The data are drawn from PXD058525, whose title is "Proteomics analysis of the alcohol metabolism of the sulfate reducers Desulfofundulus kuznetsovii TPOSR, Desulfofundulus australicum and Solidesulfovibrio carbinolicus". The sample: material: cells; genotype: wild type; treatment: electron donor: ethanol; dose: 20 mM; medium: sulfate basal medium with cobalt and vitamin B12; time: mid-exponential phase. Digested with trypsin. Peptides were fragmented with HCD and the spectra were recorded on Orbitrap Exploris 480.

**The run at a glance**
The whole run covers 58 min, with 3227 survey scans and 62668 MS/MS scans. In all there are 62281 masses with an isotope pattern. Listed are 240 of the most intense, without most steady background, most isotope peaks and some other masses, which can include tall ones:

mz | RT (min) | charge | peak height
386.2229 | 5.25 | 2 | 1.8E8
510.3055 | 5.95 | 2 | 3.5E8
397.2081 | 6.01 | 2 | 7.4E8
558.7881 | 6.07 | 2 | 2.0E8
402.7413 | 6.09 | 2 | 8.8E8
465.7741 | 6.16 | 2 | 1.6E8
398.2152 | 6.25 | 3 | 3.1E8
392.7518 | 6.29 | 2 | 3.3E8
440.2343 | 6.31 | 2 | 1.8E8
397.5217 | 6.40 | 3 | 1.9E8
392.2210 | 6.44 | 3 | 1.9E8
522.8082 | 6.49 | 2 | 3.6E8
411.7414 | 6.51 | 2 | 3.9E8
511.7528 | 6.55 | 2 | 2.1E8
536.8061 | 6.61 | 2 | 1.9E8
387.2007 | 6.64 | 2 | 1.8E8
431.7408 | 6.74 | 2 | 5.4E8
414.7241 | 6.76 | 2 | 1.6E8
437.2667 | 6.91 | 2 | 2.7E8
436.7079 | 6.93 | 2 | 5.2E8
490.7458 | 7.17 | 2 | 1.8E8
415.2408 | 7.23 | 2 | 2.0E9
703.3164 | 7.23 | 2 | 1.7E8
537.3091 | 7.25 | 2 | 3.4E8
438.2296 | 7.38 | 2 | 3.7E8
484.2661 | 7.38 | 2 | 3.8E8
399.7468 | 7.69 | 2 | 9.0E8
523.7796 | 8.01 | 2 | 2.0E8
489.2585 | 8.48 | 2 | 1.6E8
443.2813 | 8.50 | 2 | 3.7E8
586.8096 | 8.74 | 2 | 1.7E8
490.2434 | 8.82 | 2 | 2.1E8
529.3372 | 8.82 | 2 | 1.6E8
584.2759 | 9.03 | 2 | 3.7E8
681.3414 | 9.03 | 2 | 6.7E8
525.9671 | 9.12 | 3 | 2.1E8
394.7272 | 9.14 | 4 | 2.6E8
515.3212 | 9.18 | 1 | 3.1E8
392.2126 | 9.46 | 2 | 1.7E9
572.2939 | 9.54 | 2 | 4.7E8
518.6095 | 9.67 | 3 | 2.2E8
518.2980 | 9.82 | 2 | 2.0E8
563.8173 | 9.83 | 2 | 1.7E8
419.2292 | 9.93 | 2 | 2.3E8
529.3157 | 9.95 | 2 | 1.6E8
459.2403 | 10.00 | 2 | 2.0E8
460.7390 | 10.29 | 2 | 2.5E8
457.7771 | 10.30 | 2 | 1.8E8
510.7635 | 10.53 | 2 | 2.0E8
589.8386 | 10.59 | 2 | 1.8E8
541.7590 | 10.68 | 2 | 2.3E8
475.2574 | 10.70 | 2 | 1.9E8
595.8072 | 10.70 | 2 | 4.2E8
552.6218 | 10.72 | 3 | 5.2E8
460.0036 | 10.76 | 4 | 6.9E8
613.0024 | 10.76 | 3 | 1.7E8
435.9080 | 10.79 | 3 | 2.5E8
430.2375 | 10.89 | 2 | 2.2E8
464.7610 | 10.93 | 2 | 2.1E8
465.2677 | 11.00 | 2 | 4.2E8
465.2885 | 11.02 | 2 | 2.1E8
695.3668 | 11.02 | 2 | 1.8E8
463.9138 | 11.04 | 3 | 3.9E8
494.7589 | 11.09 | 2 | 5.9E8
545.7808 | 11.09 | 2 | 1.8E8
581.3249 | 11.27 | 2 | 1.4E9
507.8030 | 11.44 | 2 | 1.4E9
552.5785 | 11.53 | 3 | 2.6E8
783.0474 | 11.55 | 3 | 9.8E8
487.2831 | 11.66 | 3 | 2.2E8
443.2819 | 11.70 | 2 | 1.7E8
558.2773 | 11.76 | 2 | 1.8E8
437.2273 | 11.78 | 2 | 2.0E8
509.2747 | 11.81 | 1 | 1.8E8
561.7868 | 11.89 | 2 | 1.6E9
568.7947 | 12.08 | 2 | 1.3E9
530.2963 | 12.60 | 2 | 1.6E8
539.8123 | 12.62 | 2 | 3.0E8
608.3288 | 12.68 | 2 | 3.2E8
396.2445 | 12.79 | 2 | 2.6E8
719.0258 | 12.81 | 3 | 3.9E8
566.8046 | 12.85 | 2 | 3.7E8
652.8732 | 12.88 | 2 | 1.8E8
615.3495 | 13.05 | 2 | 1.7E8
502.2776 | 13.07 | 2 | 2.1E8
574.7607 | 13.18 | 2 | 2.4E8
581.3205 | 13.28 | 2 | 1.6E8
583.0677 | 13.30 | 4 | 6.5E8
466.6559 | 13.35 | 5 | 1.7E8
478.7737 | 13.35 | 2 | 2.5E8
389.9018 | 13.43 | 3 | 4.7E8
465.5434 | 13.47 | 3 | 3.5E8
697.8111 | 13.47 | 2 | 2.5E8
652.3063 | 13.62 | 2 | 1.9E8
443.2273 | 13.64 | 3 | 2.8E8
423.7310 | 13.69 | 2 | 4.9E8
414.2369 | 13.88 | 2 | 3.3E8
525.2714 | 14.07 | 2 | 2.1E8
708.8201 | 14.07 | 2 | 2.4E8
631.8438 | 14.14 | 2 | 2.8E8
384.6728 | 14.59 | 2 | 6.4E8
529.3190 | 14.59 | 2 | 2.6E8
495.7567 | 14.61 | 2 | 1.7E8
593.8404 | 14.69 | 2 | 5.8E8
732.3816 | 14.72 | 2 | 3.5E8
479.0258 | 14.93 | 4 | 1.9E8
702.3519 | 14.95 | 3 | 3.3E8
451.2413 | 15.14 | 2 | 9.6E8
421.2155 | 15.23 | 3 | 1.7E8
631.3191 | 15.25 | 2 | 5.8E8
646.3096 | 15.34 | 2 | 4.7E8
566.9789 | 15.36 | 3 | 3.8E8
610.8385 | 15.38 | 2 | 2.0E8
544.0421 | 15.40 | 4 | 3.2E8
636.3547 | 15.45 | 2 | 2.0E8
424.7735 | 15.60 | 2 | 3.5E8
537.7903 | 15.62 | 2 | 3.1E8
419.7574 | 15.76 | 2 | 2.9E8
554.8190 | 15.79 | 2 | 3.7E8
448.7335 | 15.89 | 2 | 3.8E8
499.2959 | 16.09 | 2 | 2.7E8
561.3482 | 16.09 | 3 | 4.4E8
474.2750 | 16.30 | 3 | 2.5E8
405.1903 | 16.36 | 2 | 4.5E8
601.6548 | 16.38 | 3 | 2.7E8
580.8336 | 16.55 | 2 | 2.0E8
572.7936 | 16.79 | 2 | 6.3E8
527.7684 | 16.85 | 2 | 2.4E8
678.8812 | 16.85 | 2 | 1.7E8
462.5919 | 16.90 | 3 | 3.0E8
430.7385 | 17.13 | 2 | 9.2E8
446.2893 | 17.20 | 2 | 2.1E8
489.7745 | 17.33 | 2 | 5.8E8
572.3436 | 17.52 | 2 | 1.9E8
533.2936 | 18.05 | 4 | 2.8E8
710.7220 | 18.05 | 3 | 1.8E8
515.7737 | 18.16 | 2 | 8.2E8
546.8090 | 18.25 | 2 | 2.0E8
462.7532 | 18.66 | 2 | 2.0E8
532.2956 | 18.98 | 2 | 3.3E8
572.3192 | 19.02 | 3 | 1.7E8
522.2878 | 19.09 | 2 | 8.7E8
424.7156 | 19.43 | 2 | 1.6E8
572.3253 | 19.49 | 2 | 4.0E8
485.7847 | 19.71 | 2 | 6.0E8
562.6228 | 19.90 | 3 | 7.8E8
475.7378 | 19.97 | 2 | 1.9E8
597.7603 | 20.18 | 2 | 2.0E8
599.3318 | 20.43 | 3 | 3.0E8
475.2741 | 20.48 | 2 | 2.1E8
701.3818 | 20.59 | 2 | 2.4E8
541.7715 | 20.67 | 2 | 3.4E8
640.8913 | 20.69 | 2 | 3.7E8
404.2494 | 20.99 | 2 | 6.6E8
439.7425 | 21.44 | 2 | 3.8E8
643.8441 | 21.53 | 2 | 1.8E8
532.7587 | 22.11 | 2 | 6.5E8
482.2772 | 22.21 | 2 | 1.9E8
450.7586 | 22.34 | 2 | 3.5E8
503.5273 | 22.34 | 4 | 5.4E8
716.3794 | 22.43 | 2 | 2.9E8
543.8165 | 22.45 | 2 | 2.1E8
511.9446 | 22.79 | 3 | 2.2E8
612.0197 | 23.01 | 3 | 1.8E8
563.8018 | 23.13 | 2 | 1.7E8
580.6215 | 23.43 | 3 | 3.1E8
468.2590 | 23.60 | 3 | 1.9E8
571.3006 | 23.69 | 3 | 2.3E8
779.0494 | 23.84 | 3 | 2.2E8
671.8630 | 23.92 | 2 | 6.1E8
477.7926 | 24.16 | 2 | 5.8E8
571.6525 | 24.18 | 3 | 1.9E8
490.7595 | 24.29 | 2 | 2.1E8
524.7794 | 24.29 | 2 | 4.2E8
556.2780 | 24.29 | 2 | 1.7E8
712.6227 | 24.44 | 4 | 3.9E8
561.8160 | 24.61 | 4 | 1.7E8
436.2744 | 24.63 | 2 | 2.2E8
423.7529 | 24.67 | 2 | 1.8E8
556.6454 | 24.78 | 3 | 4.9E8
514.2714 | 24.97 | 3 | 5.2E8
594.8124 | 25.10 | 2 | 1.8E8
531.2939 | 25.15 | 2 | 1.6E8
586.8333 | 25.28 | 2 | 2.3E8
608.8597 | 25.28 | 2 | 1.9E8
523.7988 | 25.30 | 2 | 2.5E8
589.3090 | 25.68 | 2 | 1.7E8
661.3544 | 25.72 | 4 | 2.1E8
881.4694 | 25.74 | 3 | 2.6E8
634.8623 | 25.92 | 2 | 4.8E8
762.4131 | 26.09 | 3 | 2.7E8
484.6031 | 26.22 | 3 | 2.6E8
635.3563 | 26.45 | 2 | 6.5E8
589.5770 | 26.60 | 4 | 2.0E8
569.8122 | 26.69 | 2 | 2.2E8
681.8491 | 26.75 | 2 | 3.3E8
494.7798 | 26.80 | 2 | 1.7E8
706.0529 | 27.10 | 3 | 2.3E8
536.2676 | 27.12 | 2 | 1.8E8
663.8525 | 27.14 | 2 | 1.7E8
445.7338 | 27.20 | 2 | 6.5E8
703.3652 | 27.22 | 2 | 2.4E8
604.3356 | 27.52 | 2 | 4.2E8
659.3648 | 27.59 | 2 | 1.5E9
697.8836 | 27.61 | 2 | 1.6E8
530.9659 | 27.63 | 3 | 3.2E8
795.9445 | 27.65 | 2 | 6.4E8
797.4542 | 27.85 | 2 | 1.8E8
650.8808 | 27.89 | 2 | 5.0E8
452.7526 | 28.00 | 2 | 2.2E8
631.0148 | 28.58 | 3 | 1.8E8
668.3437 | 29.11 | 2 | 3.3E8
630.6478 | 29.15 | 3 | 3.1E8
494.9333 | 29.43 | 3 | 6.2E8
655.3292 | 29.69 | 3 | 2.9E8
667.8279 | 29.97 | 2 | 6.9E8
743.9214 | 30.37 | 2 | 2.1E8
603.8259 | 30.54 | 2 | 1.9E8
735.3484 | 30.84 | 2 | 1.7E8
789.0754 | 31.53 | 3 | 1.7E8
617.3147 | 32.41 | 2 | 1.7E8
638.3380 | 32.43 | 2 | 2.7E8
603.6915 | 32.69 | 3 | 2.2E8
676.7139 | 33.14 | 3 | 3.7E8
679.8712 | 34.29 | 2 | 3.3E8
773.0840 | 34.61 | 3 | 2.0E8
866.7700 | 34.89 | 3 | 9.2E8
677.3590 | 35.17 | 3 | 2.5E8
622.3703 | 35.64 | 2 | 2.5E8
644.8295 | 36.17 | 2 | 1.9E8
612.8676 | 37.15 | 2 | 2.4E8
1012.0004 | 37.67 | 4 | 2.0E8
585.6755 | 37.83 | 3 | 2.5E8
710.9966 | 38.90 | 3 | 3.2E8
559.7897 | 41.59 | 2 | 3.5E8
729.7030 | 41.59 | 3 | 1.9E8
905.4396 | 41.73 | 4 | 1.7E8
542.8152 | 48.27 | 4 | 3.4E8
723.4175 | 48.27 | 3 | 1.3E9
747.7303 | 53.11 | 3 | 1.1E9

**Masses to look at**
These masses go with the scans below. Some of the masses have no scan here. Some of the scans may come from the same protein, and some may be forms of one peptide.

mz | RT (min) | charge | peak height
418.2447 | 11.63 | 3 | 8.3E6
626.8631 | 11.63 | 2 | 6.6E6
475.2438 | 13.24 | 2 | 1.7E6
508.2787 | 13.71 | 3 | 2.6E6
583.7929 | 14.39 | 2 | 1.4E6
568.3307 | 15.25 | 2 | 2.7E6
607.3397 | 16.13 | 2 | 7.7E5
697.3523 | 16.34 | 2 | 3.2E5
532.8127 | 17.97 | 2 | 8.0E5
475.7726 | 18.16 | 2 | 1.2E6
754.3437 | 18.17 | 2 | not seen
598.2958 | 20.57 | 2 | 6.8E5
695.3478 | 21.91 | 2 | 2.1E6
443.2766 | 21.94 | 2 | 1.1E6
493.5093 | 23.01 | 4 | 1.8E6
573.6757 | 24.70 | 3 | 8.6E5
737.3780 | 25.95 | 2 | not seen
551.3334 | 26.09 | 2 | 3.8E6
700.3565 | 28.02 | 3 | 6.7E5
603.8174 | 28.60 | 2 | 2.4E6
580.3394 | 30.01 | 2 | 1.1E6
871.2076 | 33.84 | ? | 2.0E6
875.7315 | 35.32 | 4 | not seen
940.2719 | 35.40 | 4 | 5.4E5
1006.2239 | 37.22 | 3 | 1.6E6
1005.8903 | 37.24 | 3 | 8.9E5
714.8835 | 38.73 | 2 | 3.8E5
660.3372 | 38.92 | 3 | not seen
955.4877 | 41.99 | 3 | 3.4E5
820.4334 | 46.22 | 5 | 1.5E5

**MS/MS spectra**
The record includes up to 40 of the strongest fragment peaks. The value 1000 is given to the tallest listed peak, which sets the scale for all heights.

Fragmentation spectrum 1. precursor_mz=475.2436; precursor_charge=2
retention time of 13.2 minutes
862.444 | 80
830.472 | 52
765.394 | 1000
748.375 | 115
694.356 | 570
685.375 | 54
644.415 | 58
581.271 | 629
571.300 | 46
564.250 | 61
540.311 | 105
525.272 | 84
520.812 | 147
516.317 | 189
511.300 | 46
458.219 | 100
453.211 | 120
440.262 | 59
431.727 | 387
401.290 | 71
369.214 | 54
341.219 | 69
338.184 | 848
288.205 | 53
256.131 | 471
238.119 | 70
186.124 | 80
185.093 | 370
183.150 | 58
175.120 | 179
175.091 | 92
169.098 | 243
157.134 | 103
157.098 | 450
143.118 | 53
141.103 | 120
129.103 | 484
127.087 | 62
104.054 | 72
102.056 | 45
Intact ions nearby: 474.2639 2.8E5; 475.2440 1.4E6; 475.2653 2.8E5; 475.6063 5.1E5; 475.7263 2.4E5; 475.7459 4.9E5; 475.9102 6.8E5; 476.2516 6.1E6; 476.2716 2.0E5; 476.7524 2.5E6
Best candidate: SPAIQDYR
Est. probability: 99%
Peak annotations: internal PA-CO 141.103, a_2 157.098, internal PA 169.098, y_1 175.120, b_2 185.093, b_3-H2O 238.119, b_3 256.131, y_2 338.184, a_4 341.219, b_4 369.214, y_7++ 431.727, y_3 453.211, internal PAIQD 525.272, y_4-NH3 564.250, y_4 581.271, y_5 694.356, y_6 765.394, y_7 862.444

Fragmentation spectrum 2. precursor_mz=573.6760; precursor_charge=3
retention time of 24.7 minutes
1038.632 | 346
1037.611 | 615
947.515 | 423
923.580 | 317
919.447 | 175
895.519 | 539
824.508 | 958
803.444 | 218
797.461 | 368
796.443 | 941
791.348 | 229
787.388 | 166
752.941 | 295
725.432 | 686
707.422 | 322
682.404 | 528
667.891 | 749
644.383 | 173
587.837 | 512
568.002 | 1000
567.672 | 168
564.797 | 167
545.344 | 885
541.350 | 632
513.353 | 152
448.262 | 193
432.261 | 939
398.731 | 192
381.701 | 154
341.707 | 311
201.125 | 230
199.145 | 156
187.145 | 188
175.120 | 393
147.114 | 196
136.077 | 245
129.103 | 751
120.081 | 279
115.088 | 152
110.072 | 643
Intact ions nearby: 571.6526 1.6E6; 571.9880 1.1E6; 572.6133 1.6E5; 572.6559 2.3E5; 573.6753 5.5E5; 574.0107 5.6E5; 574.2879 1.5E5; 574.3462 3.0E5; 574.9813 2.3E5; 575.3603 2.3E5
Best candidate: RLTGLPSVVNHLAVSR
Est. probability: 99%
Peak annotations: immonium H 110.072, y_1 175.120, internal VV 199.145, y_6++ 341.707, y_7++ 398.731, y_4 432.261, y_8++ 448.262, a_5 513.353, b_5 541.350, y_5 545.344, parent-H2O+++ 567.672, parent-NH3+++ 568.002, b_11++ 587.837, b_12++ 644.383, y_6 682.404, b_7-H2O 707.422, b_7 725.432, y_7 796.443, b_8 824.508, y_8 895.519, b_9 923.580, b_10 1037.611

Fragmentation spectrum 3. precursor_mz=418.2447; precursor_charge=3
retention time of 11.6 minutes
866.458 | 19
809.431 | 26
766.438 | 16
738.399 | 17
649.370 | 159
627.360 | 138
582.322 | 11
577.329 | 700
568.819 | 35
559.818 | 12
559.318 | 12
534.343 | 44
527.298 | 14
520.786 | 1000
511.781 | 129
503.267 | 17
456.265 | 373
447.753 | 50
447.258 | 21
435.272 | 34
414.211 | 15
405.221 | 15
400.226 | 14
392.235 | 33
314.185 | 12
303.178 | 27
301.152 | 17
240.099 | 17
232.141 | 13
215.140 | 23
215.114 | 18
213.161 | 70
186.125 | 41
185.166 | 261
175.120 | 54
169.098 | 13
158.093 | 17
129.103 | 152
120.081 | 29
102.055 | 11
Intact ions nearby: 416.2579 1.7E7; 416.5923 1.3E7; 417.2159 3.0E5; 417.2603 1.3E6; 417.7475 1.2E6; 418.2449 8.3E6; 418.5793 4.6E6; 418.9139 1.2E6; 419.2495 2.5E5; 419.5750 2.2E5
Best candidate: VLEQRPNLAGR
Est. probability: 99%
Peak annotations: immonium E 102.055, y_1-NH3 158.093, y_1 175.120, a_2 185.166, b_2 213.161, y_2-NH3 215.114, y_2 232.141, y_3 303.178, y_6++ 314.185, y_7++ 392.235, internal EQR 414.211, y_8-NH3++ 447.753, y_8++ 456.265, y_9-H2O++ 511.781, y_9++ 520.786, internal LEQR 527.298, y_10-NH3++ 568.819, y_10++ 577.329, y_6 627.360, y_7-NH3 766.438

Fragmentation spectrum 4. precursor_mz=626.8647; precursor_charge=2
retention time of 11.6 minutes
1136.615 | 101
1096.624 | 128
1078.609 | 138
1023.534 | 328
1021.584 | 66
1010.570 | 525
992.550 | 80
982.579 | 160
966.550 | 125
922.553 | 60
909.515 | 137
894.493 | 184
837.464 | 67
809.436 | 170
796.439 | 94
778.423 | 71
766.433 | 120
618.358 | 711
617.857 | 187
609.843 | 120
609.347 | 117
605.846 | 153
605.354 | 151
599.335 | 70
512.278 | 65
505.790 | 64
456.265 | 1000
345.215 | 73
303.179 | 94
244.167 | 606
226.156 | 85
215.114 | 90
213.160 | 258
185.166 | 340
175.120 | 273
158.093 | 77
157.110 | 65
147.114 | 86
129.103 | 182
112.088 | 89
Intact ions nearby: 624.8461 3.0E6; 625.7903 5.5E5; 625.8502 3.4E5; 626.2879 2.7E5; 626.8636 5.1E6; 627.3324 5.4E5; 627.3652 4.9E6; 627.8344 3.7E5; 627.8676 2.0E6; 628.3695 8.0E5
Same neutral mass as scan 3, in a different charge state and at about the same time. Recurring here: scan 3's b_2, y_1, y_3 and y_8++.
Best candidate: VLEQRPNLAGR
Est. probability: 99%
Peak annotations: immonium R-NH3 112.088, y_1-H2O 157.110, y_1-NH3 158.093, y_1 175.120, a_2 185.166, b_2 213.160, y_2-NH3 215.114, y_3 303.179, y_8++ 456.265, y_9-NH3++ 512.278, parent-H2O++ 617.857, y_7-NH3 766.433, b_7 837.464, y_8-NH3 894.493, b_9 1021.584, y_9-NH3 1023.534, b_10 1078.609, y_10-NH3 1136.615

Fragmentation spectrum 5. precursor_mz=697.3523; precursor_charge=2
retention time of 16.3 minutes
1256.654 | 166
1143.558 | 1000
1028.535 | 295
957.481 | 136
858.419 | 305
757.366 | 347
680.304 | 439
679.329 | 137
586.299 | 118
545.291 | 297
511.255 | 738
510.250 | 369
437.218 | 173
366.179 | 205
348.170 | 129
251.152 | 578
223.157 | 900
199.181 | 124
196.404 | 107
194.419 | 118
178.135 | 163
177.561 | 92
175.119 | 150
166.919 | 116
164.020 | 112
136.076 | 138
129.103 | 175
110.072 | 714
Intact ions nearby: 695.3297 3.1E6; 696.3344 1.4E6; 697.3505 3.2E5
Best candidate: HIDAVTPDMAAPR
Est. probability: 99%
Peak annotations: immonium H 110.072, y_1 175.119, a_2 223.157, b_2 251.152, b_3-H2O 348.170, b_3 366.179, b_4 437.218, y_5 545.291, y_7 757.366, y_8 858.419, y_9 957.481, y_10 1028.535, y_11 1143.558, y_12 1256.654

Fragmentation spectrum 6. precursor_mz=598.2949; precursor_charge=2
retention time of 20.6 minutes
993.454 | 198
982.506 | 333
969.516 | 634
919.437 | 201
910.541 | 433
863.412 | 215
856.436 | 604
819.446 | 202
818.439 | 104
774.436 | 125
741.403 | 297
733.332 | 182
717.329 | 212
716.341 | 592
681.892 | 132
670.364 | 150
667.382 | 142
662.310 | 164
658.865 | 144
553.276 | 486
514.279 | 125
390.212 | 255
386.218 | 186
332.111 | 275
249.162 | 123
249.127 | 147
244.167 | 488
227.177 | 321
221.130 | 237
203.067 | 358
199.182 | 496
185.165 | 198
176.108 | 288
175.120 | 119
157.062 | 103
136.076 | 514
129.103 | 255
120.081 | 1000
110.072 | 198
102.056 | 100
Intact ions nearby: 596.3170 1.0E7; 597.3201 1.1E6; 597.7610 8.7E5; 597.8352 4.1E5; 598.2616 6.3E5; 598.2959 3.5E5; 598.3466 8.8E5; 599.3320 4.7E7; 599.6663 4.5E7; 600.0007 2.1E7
Best candidate: LYSVAMSPDGR
Est. probability: 90%
Peak annotations: immonium Y 136.076, y_1 175.120, a_2 249.162, y_7 733.332, y_9 919.437
Looks chimeric with: SDEFYYGTGR, charge 2, m/z 597.76; its peaks: b_2 203.067, b_3 332.111, y_4 390.212, y_5 553.276, y_6 716.341

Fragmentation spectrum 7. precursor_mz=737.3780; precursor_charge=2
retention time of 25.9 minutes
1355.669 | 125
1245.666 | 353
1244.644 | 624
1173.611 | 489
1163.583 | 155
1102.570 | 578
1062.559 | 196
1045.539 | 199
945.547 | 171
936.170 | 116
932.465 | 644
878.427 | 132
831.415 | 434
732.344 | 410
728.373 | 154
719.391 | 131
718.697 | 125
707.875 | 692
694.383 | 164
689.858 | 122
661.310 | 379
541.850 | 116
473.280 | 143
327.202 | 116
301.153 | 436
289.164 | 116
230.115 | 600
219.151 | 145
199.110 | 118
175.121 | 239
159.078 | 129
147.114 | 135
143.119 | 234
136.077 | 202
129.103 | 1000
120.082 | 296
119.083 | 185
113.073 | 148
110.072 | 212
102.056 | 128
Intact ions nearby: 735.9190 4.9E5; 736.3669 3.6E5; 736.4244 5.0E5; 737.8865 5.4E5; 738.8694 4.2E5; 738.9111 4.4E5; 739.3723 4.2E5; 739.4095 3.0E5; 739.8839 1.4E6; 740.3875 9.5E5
Best candidate: TQAAGLTVAGWEGGR
Est. probability: 99%
Peak annotations: immonium E 102.056, y_1 175.121, b_2 230.115, y_3 289.164, b_3 301.153, y_6 661.310, parent-H2O++ 728.373, y_7 732.344, y_8 831.415, y_9 932.465, y_10 1045.539, y_11 1102.570, y_12 1173.611, y_13 1244.644, y_14-NH3 1355.669

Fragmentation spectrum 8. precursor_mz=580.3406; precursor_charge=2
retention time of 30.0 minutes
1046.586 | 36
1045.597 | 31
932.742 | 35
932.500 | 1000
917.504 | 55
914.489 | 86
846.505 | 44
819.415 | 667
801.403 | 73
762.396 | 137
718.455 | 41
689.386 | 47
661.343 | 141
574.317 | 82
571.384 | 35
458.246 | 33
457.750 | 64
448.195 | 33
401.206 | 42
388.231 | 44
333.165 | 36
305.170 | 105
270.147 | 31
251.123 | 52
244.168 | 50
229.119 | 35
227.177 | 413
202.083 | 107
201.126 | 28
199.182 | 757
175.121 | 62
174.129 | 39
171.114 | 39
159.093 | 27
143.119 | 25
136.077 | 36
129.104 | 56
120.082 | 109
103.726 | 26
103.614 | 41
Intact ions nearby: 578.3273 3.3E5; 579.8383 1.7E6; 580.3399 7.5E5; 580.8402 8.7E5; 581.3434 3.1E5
Best candidate: LILGTSWNVR with an M+1 precursor
Est. probability: 99%
Peak annotations: internal LG-CO 143.119, immonium W 159.093, internal LG 171.114, y_1 175.121, a_2 199.182, b_2 227.177, y_3 388.231, y_7-H2O++ 401.206, y_8-H2O++ 457.750, y_8-NH3++ 458.246, y_4 574.317, y_5 661.343, y_6 762.396, y_7-H2O 801.403, y_7 819.415, y_8-H2O 914.489, y_8 932.500, y_9 1045.597

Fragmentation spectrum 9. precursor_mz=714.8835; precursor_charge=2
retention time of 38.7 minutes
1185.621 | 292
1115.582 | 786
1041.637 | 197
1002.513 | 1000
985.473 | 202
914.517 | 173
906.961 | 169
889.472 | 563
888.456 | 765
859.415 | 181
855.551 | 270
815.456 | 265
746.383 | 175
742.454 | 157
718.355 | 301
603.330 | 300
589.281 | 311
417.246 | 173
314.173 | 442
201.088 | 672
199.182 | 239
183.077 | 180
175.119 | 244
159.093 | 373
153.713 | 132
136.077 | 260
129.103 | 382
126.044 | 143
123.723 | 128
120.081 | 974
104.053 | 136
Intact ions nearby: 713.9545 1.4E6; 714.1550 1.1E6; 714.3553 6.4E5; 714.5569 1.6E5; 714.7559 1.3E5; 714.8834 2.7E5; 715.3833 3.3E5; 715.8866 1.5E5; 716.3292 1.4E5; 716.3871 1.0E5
Best candidate: EAILNGLDWIER
Est. probability: 99%
Peak annotations: immonium W 159.093, y_1 175.119, b_2-H2O 183.077, b_2 201.088, b_3 314.173, y_3 417.246, y_4 603.330, y_5 718.355, y_7 888.456, y_8-NH3 985.473, y_8 1002.513, y_9 1115.582

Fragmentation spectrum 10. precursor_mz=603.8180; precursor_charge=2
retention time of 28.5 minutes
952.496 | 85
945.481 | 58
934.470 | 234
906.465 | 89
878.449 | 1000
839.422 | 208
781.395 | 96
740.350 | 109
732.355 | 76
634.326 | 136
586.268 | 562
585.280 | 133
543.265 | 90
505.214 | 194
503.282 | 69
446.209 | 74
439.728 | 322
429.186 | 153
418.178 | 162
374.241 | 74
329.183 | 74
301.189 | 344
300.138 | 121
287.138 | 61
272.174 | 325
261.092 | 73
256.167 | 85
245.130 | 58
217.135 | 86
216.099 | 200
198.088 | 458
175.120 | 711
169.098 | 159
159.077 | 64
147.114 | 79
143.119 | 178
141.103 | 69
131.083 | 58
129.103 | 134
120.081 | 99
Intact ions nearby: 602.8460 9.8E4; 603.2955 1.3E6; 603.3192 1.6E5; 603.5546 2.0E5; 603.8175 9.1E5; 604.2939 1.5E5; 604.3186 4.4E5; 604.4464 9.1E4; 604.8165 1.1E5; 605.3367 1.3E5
Best candidate: ASGLPFMEVQK
Est. probability: 99%
Peak annotations: immonium F 120.081, y_1-H2O 129.103, a_2 131.083, y_1 147.114, b_2 159.077, b_3-H2O 198.088, b_3 216.099, a_4 301.189, b_4 329.183, y_3 374.241, y_7++ 439.728, y_4 503.282, internal PFME 505.214, y_5 634.326, y_6 781.395, y_7 878.449

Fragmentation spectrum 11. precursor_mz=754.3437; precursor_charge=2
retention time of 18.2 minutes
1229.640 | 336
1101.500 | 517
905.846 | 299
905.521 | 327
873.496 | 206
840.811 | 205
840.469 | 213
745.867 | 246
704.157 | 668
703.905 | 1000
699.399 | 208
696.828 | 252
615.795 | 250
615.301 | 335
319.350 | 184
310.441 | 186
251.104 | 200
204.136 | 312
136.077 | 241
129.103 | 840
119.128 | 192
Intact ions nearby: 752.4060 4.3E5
Best candidate: DYKGESYGAAFDGK
Est. probability: 90%
Peak annotations: y_1-H2O 129.103, immonium Y 136.077, y_2 204.136, a_2 251.104, y_12++ 615.301, y_13++ 696.828, y_11 1101.500

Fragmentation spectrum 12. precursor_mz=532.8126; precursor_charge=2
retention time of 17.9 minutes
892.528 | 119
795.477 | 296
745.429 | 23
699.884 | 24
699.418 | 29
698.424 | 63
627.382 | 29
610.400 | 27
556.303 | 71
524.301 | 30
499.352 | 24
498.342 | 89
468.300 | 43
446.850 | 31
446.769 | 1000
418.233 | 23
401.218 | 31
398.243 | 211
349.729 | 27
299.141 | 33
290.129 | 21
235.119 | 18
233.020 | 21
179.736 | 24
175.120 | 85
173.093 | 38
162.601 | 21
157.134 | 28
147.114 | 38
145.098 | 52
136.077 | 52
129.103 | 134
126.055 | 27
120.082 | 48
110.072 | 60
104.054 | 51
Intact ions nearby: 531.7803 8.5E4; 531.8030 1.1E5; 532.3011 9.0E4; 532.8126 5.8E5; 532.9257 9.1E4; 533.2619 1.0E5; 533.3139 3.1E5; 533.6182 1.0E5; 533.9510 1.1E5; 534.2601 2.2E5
Best candidate: ATPPAEPILR
Est. probability: 99%
Peak annotations: a_2 145.098, b_2 173.093, y_1 175.120, y_7++ 398.243, y_8++ 446.769, y_4 498.342, parent-NH3++ 524.301, y_5 627.382, y_6 698.424, y_7 795.477, y_8 892.528

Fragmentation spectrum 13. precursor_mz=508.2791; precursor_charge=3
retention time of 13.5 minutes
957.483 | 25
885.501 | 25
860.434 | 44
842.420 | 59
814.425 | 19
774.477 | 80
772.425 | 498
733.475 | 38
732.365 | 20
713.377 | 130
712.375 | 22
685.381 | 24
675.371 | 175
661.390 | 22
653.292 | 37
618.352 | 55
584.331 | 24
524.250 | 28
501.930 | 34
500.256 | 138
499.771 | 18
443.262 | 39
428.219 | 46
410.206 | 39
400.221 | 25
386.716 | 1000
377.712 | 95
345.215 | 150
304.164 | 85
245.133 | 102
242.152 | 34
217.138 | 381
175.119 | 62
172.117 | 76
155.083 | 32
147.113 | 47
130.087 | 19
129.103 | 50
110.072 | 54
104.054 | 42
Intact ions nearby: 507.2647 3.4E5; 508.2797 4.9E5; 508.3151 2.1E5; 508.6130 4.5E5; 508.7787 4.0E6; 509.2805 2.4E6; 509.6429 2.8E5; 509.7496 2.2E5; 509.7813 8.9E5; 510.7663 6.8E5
Best candidate: VLRPPIGHEYEGR
Est. probability: 90%
Peak annotations: immonium H 110.072, y_1 175.119, y_4 524.250, y_5 653.292, y_12++ 712.375, b_7 733.475
Looks chimeric with: MLPGSSVPTK, charge 2, m/z 508.78; its peaks: y_1 147.113, b_2 245.133, y_3 345.215, y_6 618.352, y_7 675.371, y_8 772.425, y_9 885.501

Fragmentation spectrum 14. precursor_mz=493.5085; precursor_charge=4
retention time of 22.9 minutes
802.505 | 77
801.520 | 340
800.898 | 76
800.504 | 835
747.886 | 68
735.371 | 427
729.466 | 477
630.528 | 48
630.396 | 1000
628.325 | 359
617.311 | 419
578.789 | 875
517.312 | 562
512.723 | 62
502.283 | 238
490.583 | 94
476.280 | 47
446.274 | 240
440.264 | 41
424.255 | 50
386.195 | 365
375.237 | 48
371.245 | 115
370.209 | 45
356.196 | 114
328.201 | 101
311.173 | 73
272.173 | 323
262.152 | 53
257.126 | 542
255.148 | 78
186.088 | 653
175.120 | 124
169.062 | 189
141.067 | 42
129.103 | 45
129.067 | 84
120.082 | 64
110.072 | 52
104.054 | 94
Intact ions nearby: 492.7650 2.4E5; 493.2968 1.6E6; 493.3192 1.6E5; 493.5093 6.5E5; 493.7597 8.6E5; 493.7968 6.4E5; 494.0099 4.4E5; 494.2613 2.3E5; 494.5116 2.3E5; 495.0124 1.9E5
Best candidate: FREAFHRPDVVDMVPR
Est. probability: 90%
Peak annotations: immonium M 104.054, immonium H 110.072, immonium F 120.082, y_1 175.120, y_2-NH3 255.148, y_2 272.173, y_3 371.245, b_9+++ 386.195, b_12+++ 490.583, y_4 502.283, b_9++ 578.789, y_5 617.311, b_10++ 628.325, b_12++ 735.371, b_13++ 800.898
Looks chimeric with: GQAVLAALSR, charge 2, m/z 493.30; its peaks: b_2 186.088, b_3 257.126, y_2 262.152, b_4 356.196, y_3 375.237, y_4 446.274, y_5 517.312, y_6 630.396, y_7 729.466, y_8 800.504

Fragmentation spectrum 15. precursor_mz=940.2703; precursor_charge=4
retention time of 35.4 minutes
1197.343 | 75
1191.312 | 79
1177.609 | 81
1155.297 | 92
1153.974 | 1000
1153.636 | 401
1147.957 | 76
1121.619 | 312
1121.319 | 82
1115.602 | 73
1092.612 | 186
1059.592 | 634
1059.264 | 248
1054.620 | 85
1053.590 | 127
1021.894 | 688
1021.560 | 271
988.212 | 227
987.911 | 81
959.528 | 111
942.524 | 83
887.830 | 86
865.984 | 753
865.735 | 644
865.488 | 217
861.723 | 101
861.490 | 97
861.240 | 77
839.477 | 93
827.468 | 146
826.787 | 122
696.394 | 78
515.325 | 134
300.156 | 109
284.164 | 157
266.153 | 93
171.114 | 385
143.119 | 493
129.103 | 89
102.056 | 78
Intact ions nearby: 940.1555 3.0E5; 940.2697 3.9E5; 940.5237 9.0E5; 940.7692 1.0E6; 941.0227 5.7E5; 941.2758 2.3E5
Best candidate: GLEPSVLTSNVALPERDVVLSVVAENKNGPSAPATVK
Est. probability: 60%
Peak annotations: immonium E 102.056, y_1-H2O 129.103, a_2 143.119, b_2 171.114, internal PSV-H2O 266.153, internal PSV 284.164, b_3 300.156, y_5 515.325, b_7 696.394, y_9 827.468, y_34++++ 865.488, y_34++++ isotope 865.735, y_34++++ 2nd isotope 865.984, y_26+++ 887.830, y_30+++ 1021.560, y_30+++ isotope 1021.894, y_31+++ 1059.264, y_31+++ isotope 1059.592, y_34+++ 1153.636, y_34+++ isotope 1153.974

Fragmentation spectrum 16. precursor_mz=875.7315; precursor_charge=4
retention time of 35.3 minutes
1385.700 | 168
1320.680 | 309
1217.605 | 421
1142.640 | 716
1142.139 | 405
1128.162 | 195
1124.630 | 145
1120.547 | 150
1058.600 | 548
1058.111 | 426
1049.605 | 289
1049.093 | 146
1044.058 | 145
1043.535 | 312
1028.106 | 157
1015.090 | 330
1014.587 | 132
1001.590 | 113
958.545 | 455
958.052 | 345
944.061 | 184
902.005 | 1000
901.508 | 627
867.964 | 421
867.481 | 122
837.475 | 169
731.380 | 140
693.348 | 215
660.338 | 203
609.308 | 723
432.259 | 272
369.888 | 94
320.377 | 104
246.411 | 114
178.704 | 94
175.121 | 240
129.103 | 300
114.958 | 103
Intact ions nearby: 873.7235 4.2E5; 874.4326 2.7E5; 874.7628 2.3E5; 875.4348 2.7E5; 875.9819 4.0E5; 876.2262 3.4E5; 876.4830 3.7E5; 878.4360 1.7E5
Best candidate: GGDVRAPSVLTARPPVVEILSPAPGGGFAAPDMAVK
Est. probability: 60%
Peak annotations: y_1-H2O 129.103, y_13++ 609.308, y_6 660.338, y_15++ 693.348, y_7 731.380, b_18++ 901.508, b_18++ isotope 902.005, b_19++ 958.052, b_19++ isotope 958.545, b_20++ 1014.587, b_21-H2O++ 1049.093, b_21-NH3++ 1049.605, b_21++ 1058.111, y_12 1120.547, b_12 1124.630, b_23++ 1142.139, b_23++ isotope 1142.640, y_13 1217.605, y_15 1385.700

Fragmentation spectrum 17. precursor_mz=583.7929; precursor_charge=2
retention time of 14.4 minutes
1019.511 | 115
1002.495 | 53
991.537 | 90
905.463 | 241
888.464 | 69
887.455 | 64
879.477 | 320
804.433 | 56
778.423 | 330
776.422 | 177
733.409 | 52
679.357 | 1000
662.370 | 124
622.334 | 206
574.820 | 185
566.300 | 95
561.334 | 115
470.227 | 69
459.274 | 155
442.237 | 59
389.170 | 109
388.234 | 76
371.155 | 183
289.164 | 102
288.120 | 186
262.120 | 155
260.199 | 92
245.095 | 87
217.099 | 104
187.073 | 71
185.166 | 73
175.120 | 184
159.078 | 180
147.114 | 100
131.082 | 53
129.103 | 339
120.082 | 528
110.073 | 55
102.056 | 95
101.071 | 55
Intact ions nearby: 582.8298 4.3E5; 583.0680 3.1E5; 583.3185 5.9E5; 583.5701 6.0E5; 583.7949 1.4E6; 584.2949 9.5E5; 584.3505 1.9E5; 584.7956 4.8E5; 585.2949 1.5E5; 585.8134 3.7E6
Best candidate: TGETVGYAVGGR
Est. probability: 90%
Peak annotations: immonium E 102.056, a_2 131.082, b_2 159.078, y_1 175.120, internal GE 187.073, b_3 288.120, y_3 289.164, b_4-H2O 371.155, y_4 388.234, b_4 389.170, y_5-NH3 442.237, y_5 459.274, b_5-H2O 470.227, y_6 622.334, y_7 679.357, y_8 778.423, y_9 879.477

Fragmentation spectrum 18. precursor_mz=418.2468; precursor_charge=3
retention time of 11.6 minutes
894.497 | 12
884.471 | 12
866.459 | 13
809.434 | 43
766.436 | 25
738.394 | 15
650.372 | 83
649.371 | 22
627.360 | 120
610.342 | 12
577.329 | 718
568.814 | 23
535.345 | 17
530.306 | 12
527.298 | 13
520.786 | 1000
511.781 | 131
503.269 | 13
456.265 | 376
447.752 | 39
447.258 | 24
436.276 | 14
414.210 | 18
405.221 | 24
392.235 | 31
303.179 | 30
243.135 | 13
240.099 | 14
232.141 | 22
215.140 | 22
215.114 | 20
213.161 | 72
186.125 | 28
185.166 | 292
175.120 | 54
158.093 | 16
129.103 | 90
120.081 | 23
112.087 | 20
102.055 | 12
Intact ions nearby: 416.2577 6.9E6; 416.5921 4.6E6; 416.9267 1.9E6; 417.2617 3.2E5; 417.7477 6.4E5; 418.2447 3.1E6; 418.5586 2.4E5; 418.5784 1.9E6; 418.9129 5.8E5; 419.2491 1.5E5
The same neutral mass as scan 4, at another charge and at about the same time. Shared peaks include that scan's b_2, y_1, y_3 and y_8++.
Best candidate: VLEQRPNLAGR
Est. probability: 99%
Peak annotations: immonium E 102.055, immonium R-NH3 112.087, y_1-NH3 158.093, y_1 175.120, a_2 185.166, b_2 213.161, y_2-NH3 215.114, internal LE-CO 215.140, y_2 232.141, internal LE 243.135, y_3 303.179, y_7++ 392.235, internal EQR 414.210, y_8-NH3++ 447.752, y_8++ 456.265, y_9-H2O++ 511.781, y_9++ 520.786, internal LEQR 527.298, y_5 530.306, y_10-NH3++ 568.814, y_10++ 577.329, y_6 627.360, y_7-NH3 766.436, y_8-NH3 894.497

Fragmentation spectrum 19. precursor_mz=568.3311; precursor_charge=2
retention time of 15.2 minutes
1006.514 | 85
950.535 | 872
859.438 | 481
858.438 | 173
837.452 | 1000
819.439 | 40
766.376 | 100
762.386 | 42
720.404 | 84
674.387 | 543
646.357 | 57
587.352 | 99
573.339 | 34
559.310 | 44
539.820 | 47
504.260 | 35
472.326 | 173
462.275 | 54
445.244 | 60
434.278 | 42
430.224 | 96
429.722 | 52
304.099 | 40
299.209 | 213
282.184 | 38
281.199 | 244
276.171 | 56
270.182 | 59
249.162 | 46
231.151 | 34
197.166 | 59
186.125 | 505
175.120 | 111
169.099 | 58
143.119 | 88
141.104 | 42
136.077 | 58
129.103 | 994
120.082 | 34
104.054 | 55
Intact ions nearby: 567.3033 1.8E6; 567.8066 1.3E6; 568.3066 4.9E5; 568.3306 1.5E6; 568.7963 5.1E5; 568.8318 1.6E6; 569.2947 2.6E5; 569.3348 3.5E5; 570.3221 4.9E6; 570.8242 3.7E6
Best candidate: GKLYSDVVVR
Est. probability: 99%
Peak annotations: immonium Y 136.077, b_2-NH3 169.099, y_1 175.120, b_2 186.125, b_3-H2O 281.199, b_3-NH3 282.184, b_3 299.209, a_4 434.278, b_4-NH3 445.244, b_4 462.275, y_4 472.326, y_9++ 539.820, y_5 587.352, y_6 674.387, y_7-H2O 819.439, y_7 837.452, y_8 950.535

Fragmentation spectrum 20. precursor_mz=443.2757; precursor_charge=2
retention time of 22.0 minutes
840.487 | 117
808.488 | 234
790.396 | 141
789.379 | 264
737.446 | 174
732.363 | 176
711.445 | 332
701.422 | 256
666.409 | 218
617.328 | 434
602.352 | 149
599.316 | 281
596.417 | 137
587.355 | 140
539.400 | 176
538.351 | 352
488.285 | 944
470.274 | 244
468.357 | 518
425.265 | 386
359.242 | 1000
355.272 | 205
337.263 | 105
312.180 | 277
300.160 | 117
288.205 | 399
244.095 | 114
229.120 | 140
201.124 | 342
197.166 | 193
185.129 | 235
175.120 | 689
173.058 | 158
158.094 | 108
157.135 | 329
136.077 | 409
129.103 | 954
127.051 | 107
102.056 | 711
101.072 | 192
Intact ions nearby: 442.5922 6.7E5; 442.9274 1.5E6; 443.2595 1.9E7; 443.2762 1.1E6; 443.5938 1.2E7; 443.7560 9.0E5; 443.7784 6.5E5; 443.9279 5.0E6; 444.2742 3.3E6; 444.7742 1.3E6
Best candidate: ALVEGVLGK
Est. probability: 40%
Peak annotations: immonium E 102.056, y_1-H2O 129.103, a_2 157.135, b_2 185.129, y_6 602.352, y_7 701.422
Looks chimeric with: KLLLAGDEEALR, charge 3, m/z 443.26; its peaks: y_1 175.120, y_2 288.205, b_3 355.272, y_3 359.242, b_4 468.357, y_4 488.285, b_6 596.417, y_5 617.328, y_7 789.379, b_8 840.487

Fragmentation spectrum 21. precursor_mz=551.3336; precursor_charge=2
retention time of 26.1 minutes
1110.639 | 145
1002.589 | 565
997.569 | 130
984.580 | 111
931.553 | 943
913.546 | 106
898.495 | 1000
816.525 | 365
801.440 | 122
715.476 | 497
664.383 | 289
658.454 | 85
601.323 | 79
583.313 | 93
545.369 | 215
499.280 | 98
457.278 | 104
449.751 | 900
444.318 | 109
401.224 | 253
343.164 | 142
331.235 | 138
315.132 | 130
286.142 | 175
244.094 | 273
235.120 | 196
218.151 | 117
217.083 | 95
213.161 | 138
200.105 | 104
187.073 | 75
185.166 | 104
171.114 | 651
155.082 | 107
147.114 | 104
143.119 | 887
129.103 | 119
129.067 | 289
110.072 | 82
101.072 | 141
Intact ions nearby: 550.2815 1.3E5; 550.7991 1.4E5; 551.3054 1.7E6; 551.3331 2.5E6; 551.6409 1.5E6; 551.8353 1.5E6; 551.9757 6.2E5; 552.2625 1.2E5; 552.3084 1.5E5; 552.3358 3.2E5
Best candidate: VADTGLTLLAK
Est. probability: 99%
Peak annotations: y_1-H2O 129.103, a_2 143.119, y_1 147.114, b_2 171.114, internal AD 187.073, internal DT 217.083, y_2 218.151, b_3 286.142, y_3 331.235, y_4 444.318, y_9-H2O++ 457.278, y_5 545.369, y_6 658.454, y_7 715.476, y_8 816.525, y_9-H2O 913.546, y_9 931.553, y_10-H2O 984.580, y_10 1002.589
Looks chimeric with: AGADQVLVPHLYGGVR, charge 3, m/z 551.31; its peaks: b_2 129.067, b_3 200.105, b_4 315.132, y_6 664.383, y_7 801.440, y_8 898.495, y_9 997.569

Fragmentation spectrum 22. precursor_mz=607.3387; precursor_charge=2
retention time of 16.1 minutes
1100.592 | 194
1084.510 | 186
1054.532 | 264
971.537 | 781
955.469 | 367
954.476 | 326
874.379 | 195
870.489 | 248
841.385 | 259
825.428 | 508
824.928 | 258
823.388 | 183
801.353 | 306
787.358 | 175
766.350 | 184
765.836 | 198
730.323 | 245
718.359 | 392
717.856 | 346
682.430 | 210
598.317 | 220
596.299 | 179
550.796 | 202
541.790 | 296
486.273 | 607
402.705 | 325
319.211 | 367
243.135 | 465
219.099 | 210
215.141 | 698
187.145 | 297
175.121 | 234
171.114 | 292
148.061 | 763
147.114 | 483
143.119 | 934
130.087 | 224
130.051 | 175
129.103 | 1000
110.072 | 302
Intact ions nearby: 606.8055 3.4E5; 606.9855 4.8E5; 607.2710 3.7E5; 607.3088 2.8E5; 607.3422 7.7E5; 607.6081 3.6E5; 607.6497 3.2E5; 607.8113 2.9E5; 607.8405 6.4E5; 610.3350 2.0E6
Best candidate: IETGMHTALIK
Est. probability: 99%
Peak annotations: immonium H 110.072, y_1-H2O 129.103, y_1-NH3 130.087, y_1 147.114, a_2 215.141, b_2 243.135, y_9++ 486.273, y_10-H2O++ 541.790, y_10++ 550.796, y_6 682.430, b_8-H2O 823.388, b_8 841.385, y_8 870.489, b_9 954.476, y_9 971.537, y_10 1100.592

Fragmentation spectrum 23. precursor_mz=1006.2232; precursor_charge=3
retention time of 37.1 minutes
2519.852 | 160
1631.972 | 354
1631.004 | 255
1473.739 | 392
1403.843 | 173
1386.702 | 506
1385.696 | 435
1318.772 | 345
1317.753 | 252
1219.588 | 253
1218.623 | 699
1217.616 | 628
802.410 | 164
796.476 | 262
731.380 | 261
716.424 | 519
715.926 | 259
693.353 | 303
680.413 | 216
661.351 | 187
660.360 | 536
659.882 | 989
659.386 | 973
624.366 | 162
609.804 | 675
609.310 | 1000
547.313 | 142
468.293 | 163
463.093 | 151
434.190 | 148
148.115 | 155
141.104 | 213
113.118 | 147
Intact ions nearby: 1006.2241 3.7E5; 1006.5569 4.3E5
Best candidate: APSVLTARPPVVEILSPAPGGGFAAPDMAVK with an M+1 precursor
Est. probability: 60%
Peak annotations: a_2 141.104, b_5 468.293, y_13++ 609.310, b_13++ 659.386, b_13++ isotope 659.882, y_15++ 693.353, b_14++ 715.926, b_14++ isotope 716.424, y_7 731.380, b_8 796.476, y_8 802.410, y_13 1217.616, y_13 isotope 1218.623, b_13 1317.753, y_15 1385.696, y_15 isotope 1386.702

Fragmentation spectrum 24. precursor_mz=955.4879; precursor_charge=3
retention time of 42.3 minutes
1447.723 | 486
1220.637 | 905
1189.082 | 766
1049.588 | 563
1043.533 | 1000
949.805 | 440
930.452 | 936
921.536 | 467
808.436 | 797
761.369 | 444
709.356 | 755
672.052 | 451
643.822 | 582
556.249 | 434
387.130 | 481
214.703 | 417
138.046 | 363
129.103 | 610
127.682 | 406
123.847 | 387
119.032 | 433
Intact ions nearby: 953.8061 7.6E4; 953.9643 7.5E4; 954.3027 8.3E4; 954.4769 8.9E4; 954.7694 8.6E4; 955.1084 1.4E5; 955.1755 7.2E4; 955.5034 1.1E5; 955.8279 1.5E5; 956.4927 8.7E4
Best candidate: RGMTDVNGVINELSSAGNGAIVFAASTGR
Est. probability: 90%
Peak annotations: b_12++ 643.822, y_7 709.356, y_8 808.436, y_9 921.536, b_9 930.452, parent-NH3+++ 949.805, b_10 1043.533, y_11 1049.588, y_13 1220.637, y_16-H2O 1447.723

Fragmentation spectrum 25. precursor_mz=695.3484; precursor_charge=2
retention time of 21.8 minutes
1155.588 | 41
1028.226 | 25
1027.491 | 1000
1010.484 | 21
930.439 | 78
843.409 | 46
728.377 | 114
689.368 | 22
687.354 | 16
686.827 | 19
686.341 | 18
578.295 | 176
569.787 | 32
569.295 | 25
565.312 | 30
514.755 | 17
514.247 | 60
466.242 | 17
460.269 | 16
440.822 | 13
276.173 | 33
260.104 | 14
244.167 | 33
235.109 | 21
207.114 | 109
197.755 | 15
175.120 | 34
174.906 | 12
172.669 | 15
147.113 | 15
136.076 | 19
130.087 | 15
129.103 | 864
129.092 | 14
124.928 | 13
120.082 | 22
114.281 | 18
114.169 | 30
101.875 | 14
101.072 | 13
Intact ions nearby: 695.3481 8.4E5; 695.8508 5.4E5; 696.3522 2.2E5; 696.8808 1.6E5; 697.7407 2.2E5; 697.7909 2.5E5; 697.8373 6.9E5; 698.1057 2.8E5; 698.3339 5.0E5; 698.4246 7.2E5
Best candidate: SFKPSDYVQYR
Est. probability: 99%
Peak annotations: immonium Q 101.072, immonium F 120.082, immonium Y 136.076, y_1 175.120, a_2 207.114, b_2 235.109, internal FK 276.173, y_3 466.242, y_8++ 514.247, y_4 565.312, y_9-H2O++ 569.295, y_9-NH3++ 569.787, y_9++ 578.295, parent-H2O++ 686.341, parent-NH3++ 686.827, y_5 728.377, y_6 843.409, y_7 930.439, y_8 1027.491, y_9 1155.588

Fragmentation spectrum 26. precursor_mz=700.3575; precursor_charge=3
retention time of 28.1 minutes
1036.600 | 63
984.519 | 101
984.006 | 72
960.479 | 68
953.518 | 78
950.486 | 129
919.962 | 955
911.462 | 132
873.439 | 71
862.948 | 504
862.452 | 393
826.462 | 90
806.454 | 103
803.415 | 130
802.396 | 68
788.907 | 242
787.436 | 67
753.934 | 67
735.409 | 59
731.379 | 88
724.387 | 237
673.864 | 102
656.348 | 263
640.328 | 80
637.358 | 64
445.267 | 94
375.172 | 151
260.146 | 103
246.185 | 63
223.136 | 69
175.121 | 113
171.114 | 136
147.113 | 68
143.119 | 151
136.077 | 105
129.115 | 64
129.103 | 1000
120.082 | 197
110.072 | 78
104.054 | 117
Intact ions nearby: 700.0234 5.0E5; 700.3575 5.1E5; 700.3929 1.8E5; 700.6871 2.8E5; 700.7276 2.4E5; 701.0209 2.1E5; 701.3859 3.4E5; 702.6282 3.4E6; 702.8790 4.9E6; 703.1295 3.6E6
Best candidate: MKDFETSFSLAIAPDNRR with an M+1 precursor
Est. probability: 90%
Peak annotations: immonium M 104.054, immonium F 120.082, immonium R 129.115, y_1 175.121, y_3++ 223.136, b_2 260.146, b_3 375.172, y_3 445.267, y_5-NH3 640.328, y_12++ 673.864, y_13++ 724.387, y_14++ 788.907, y_15++ 862.452, y_15++ isotope 862.948, y_16-NH3++ 911.462, y_16++ 919.962, y_17++ 984.006

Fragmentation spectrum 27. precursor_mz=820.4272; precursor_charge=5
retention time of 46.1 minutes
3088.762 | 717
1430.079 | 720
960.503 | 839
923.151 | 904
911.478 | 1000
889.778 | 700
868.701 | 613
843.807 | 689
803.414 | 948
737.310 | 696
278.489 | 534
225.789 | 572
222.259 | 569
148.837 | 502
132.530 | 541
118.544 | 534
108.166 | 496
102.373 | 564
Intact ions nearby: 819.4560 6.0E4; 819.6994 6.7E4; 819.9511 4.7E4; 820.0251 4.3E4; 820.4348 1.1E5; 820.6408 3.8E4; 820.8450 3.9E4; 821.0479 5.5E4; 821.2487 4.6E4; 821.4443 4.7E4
Best candidate: unknown

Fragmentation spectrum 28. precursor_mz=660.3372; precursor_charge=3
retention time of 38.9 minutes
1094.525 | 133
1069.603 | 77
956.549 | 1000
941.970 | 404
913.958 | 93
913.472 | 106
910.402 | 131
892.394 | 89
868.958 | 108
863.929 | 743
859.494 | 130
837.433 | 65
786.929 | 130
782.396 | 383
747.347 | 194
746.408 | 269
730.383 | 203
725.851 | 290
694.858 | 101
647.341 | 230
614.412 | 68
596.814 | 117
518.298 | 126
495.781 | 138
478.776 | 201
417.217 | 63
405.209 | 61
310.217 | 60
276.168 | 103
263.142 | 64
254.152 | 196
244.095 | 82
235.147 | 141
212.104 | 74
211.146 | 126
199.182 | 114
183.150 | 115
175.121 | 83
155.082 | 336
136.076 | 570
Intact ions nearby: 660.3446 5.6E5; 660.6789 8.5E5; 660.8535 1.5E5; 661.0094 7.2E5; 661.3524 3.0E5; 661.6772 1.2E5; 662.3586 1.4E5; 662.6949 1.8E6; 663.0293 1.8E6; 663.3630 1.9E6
Best candidate: DGAYLAAVMGEDGLRVWR
Est. probability: 90%
Peak annotations: immonium Y 136.076, y_1 175.121, b_3 244.095, y_12++ 694.858, y_13++ 730.383, y_14++ 786.929
Looks chimeric with: VYGDTPNYLPLVELETR, charge 3, m/z 660.34; its peaks: b_2 263.142, y_2 276.168, y_3 405.209, y_4 518.298, y_5 647.341, y_6 746.408, y_7 859.494, b_8 910.402, y_8 956.549

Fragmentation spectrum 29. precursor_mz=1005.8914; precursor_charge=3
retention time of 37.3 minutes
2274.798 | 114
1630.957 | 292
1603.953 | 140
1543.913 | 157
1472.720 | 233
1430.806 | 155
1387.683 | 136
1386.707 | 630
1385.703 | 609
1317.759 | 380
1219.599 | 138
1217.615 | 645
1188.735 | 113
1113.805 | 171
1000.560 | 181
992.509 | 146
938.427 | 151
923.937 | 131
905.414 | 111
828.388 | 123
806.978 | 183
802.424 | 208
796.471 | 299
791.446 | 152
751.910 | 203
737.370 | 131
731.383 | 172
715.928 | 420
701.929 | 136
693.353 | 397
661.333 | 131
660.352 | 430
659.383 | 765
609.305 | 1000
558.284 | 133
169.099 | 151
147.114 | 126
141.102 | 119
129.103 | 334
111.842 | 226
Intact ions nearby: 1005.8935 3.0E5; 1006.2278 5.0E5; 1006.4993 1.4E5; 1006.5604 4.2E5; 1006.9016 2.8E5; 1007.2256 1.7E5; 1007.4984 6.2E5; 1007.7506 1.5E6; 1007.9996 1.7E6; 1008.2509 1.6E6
Best candidate: APSVLTARPPVVEILSPAPGGGFAAPDMAVK
Est. probability: 90%
Peak annotations: y_1-H2O 129.103, a_2 141.102, y_1 147.114, b_2 169.099, y_13++ 609.305, b_13++ 659.383, y_6 660.352, y_15++ 693.353, b_14++ 715.928, y_7 731.383, b_8 796.471, y_8 802.424, b_16-H2O++ 806.978, b_12 1188.735, y_13 1217.615, b_13 1317.759, y_15 1385.703, y_15 isotope 1386.707, y_16 1472.720, b_15 1543.913, b_16 1630.957

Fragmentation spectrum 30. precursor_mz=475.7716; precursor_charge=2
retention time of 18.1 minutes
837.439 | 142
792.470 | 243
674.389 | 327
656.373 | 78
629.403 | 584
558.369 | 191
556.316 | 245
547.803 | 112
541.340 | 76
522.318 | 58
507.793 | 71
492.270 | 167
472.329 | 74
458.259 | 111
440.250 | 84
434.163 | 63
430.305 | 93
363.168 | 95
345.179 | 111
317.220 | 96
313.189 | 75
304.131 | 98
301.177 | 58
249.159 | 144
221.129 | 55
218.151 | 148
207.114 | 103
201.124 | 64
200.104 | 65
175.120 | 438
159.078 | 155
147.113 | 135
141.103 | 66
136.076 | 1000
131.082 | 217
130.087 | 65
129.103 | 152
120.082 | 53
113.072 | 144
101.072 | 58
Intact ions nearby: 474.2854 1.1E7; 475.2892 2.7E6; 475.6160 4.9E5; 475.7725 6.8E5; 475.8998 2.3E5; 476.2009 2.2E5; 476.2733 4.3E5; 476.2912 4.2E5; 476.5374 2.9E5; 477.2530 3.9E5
Against scan 19, the neutral mass is about 185.12 Da lighter. Recurring here: scan 19's y_1, y_4, y_6 and y_7.
Best candidate: LYSDVVVR
Est. probability: 98%
Peak annotations: immonium Y 136.076, y_1 175.120, a_2 249.159, y_4 472.329, y_6-H2O 656.373, y_6 674.389, y_7 837.439

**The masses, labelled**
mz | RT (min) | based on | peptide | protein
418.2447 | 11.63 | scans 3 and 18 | VLEQRPNLAGR | Peptidase C14 caspase domain-containing protein (A0A4V0YQY3)
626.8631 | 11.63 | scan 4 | VLEQRPNLAGR | Peptidase C14 caspase domain-containing protein (A0A4V0YQY3)
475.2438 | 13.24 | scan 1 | SPAIQDYR | Peptidase C14 caspase domain-containing protein (A0A4V0YQY3)
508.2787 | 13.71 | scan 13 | VLRPPIGHEYEGR | Peptidase C14 caspase domain-containing protein (A0A4V0YQY3)
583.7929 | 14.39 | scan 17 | TGETVGYAVGGR | Peptidase C14 caspase domain-containing protein (A0A4V0YQY3)
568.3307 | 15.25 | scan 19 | GKLYSDVVVR | Peptidase C14 caspase domain-containing protein (A0A4V0YQY3)
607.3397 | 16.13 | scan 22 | IETGMHTALIK | Peptidase C14 caspase domain-containing protein (A0A4V0YQY3)
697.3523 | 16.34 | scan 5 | HIDAVTPDMAAPR | Peptidase C14 caspase domain-containing protein (A0A4V0YQY3)
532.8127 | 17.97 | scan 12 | ATPPAEPILR | Peptidase C14 caspase domain-containing protein (A0A4V0YQY3)
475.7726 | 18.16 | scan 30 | LYSDVVVR | Peptidase C14 caspase domain-containing protein (A0A4V0YQY3)
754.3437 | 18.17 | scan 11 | DYKGESYGAAFDGK | Peptidase C14 caspase domain-containing protein (A0A4V0YQY3)
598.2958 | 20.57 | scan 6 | LYSVAMSPDGR | Peptidase C14 caspase domain-containing protein (A0A4V0YQY3)
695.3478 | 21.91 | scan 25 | SFKPSDYVQYR | Peptidase C14 caspase domain-containing protein (A0A4V0YQY3)
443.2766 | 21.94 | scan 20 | ALVEGVLGK (only a guess) | Peptidase C14 caspase domain-containing protein (A0A4V0YQY3), if the peptide is right
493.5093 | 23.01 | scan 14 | FREAFHRPDVVDMVPR | Peptidase C14 caspase domain-containing protein (A0A4V0YQY3)
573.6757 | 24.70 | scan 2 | RLTGLPSVVNHLAVSR | Peptidase C14 caspase domain-containing protein (A0A4V0YQY3)
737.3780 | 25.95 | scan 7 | TQAAGLTVAGWEGGR | Peptidase C14 caspase domain-containing protein (A0A4V0YQY3)
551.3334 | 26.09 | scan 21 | VADTGLTLLAK | Peptidase C14 caspase domain-containing protein (A0A4V0YQY3)
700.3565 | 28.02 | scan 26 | MKDFETSFSLAIAPDNRR with an M+1 precursor | Peptidase C14 caspase domain-containing protein (A0A4V0YQY3)
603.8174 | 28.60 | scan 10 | ASGLPFMEVQK | Peptidase C14 caspase domain-containing protein (A0A4V0YQY3)
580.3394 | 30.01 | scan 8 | LILGTSWNVR with an M+1 precursor | Peptidase C14 caspase domain-containing protein (A0A4V0YQY3)
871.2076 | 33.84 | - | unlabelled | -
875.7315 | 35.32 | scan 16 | GGDVRAPSVLTARPPVVEILSPAPGGGFAAPDMAVK (uncertain) | Peptidase C14 caspase domain-containing protein (A0A4V0YQY3), if the peptide is right
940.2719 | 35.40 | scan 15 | GLEPSVLTSNVALPERDVVLSVVAENKNGPSAPATVK (uncertain) | Peptidase C14 caspase domain-containing protein (A0A4V0YQY3), if the peptide is right
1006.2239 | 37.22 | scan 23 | APSVLTARPPVVEILSPAPGGGFAAPDMAVK with an M+1 precursor (uncertain) | Peptidase C14 caspase domain-containing protein (A0A4V0YQY3), if the peptide is right
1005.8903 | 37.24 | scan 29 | APSVLTARPPVVEILSPAPGGGFAAPDMAVK | Peptidase C14 caspase domain-containing protein (A0A4V0YQY3)
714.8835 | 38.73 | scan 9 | EAILNGLDWIER | Peptidase C14 caspase domain-containing protein (A0A4V0YQY3)
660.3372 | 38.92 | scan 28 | DGAYLAAVMGEDGLRVWR | Peptidase C14 caspase domain-containing protein (A0A4V0YQY3)
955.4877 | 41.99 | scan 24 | RGMTDVNGVINELSSAGNGAIVFAASTGR | Peptidase C14 caspase domain-containing protein (A0A4V0YQY3)
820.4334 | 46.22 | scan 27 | unlabelled | -

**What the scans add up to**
- Scans 1, 2, 3, 4, 5, 6, 7, 8, 9, 10, 11, 12, 13, 14, 17, 18, 19, 21, 22, 24, 25, 26, 28, 29 and 30: 23 peptides of Peptidase C14 caspase domain-containing protein (C3Y92_11990, A0A4V0YQY3, Solidesulfovibrio carbinolicus). These scans cover residues 23-43, 76-99, 130-163, 175-188, 205-215, 297-307, 350-357, 368-379, 394-421, 432-459, 560-575, 596-626, 649-659, 749-758, 768-779, 817-827 and 854-882 of its 955 residues. Scans 15, 16, 20 and 23 may belong here too.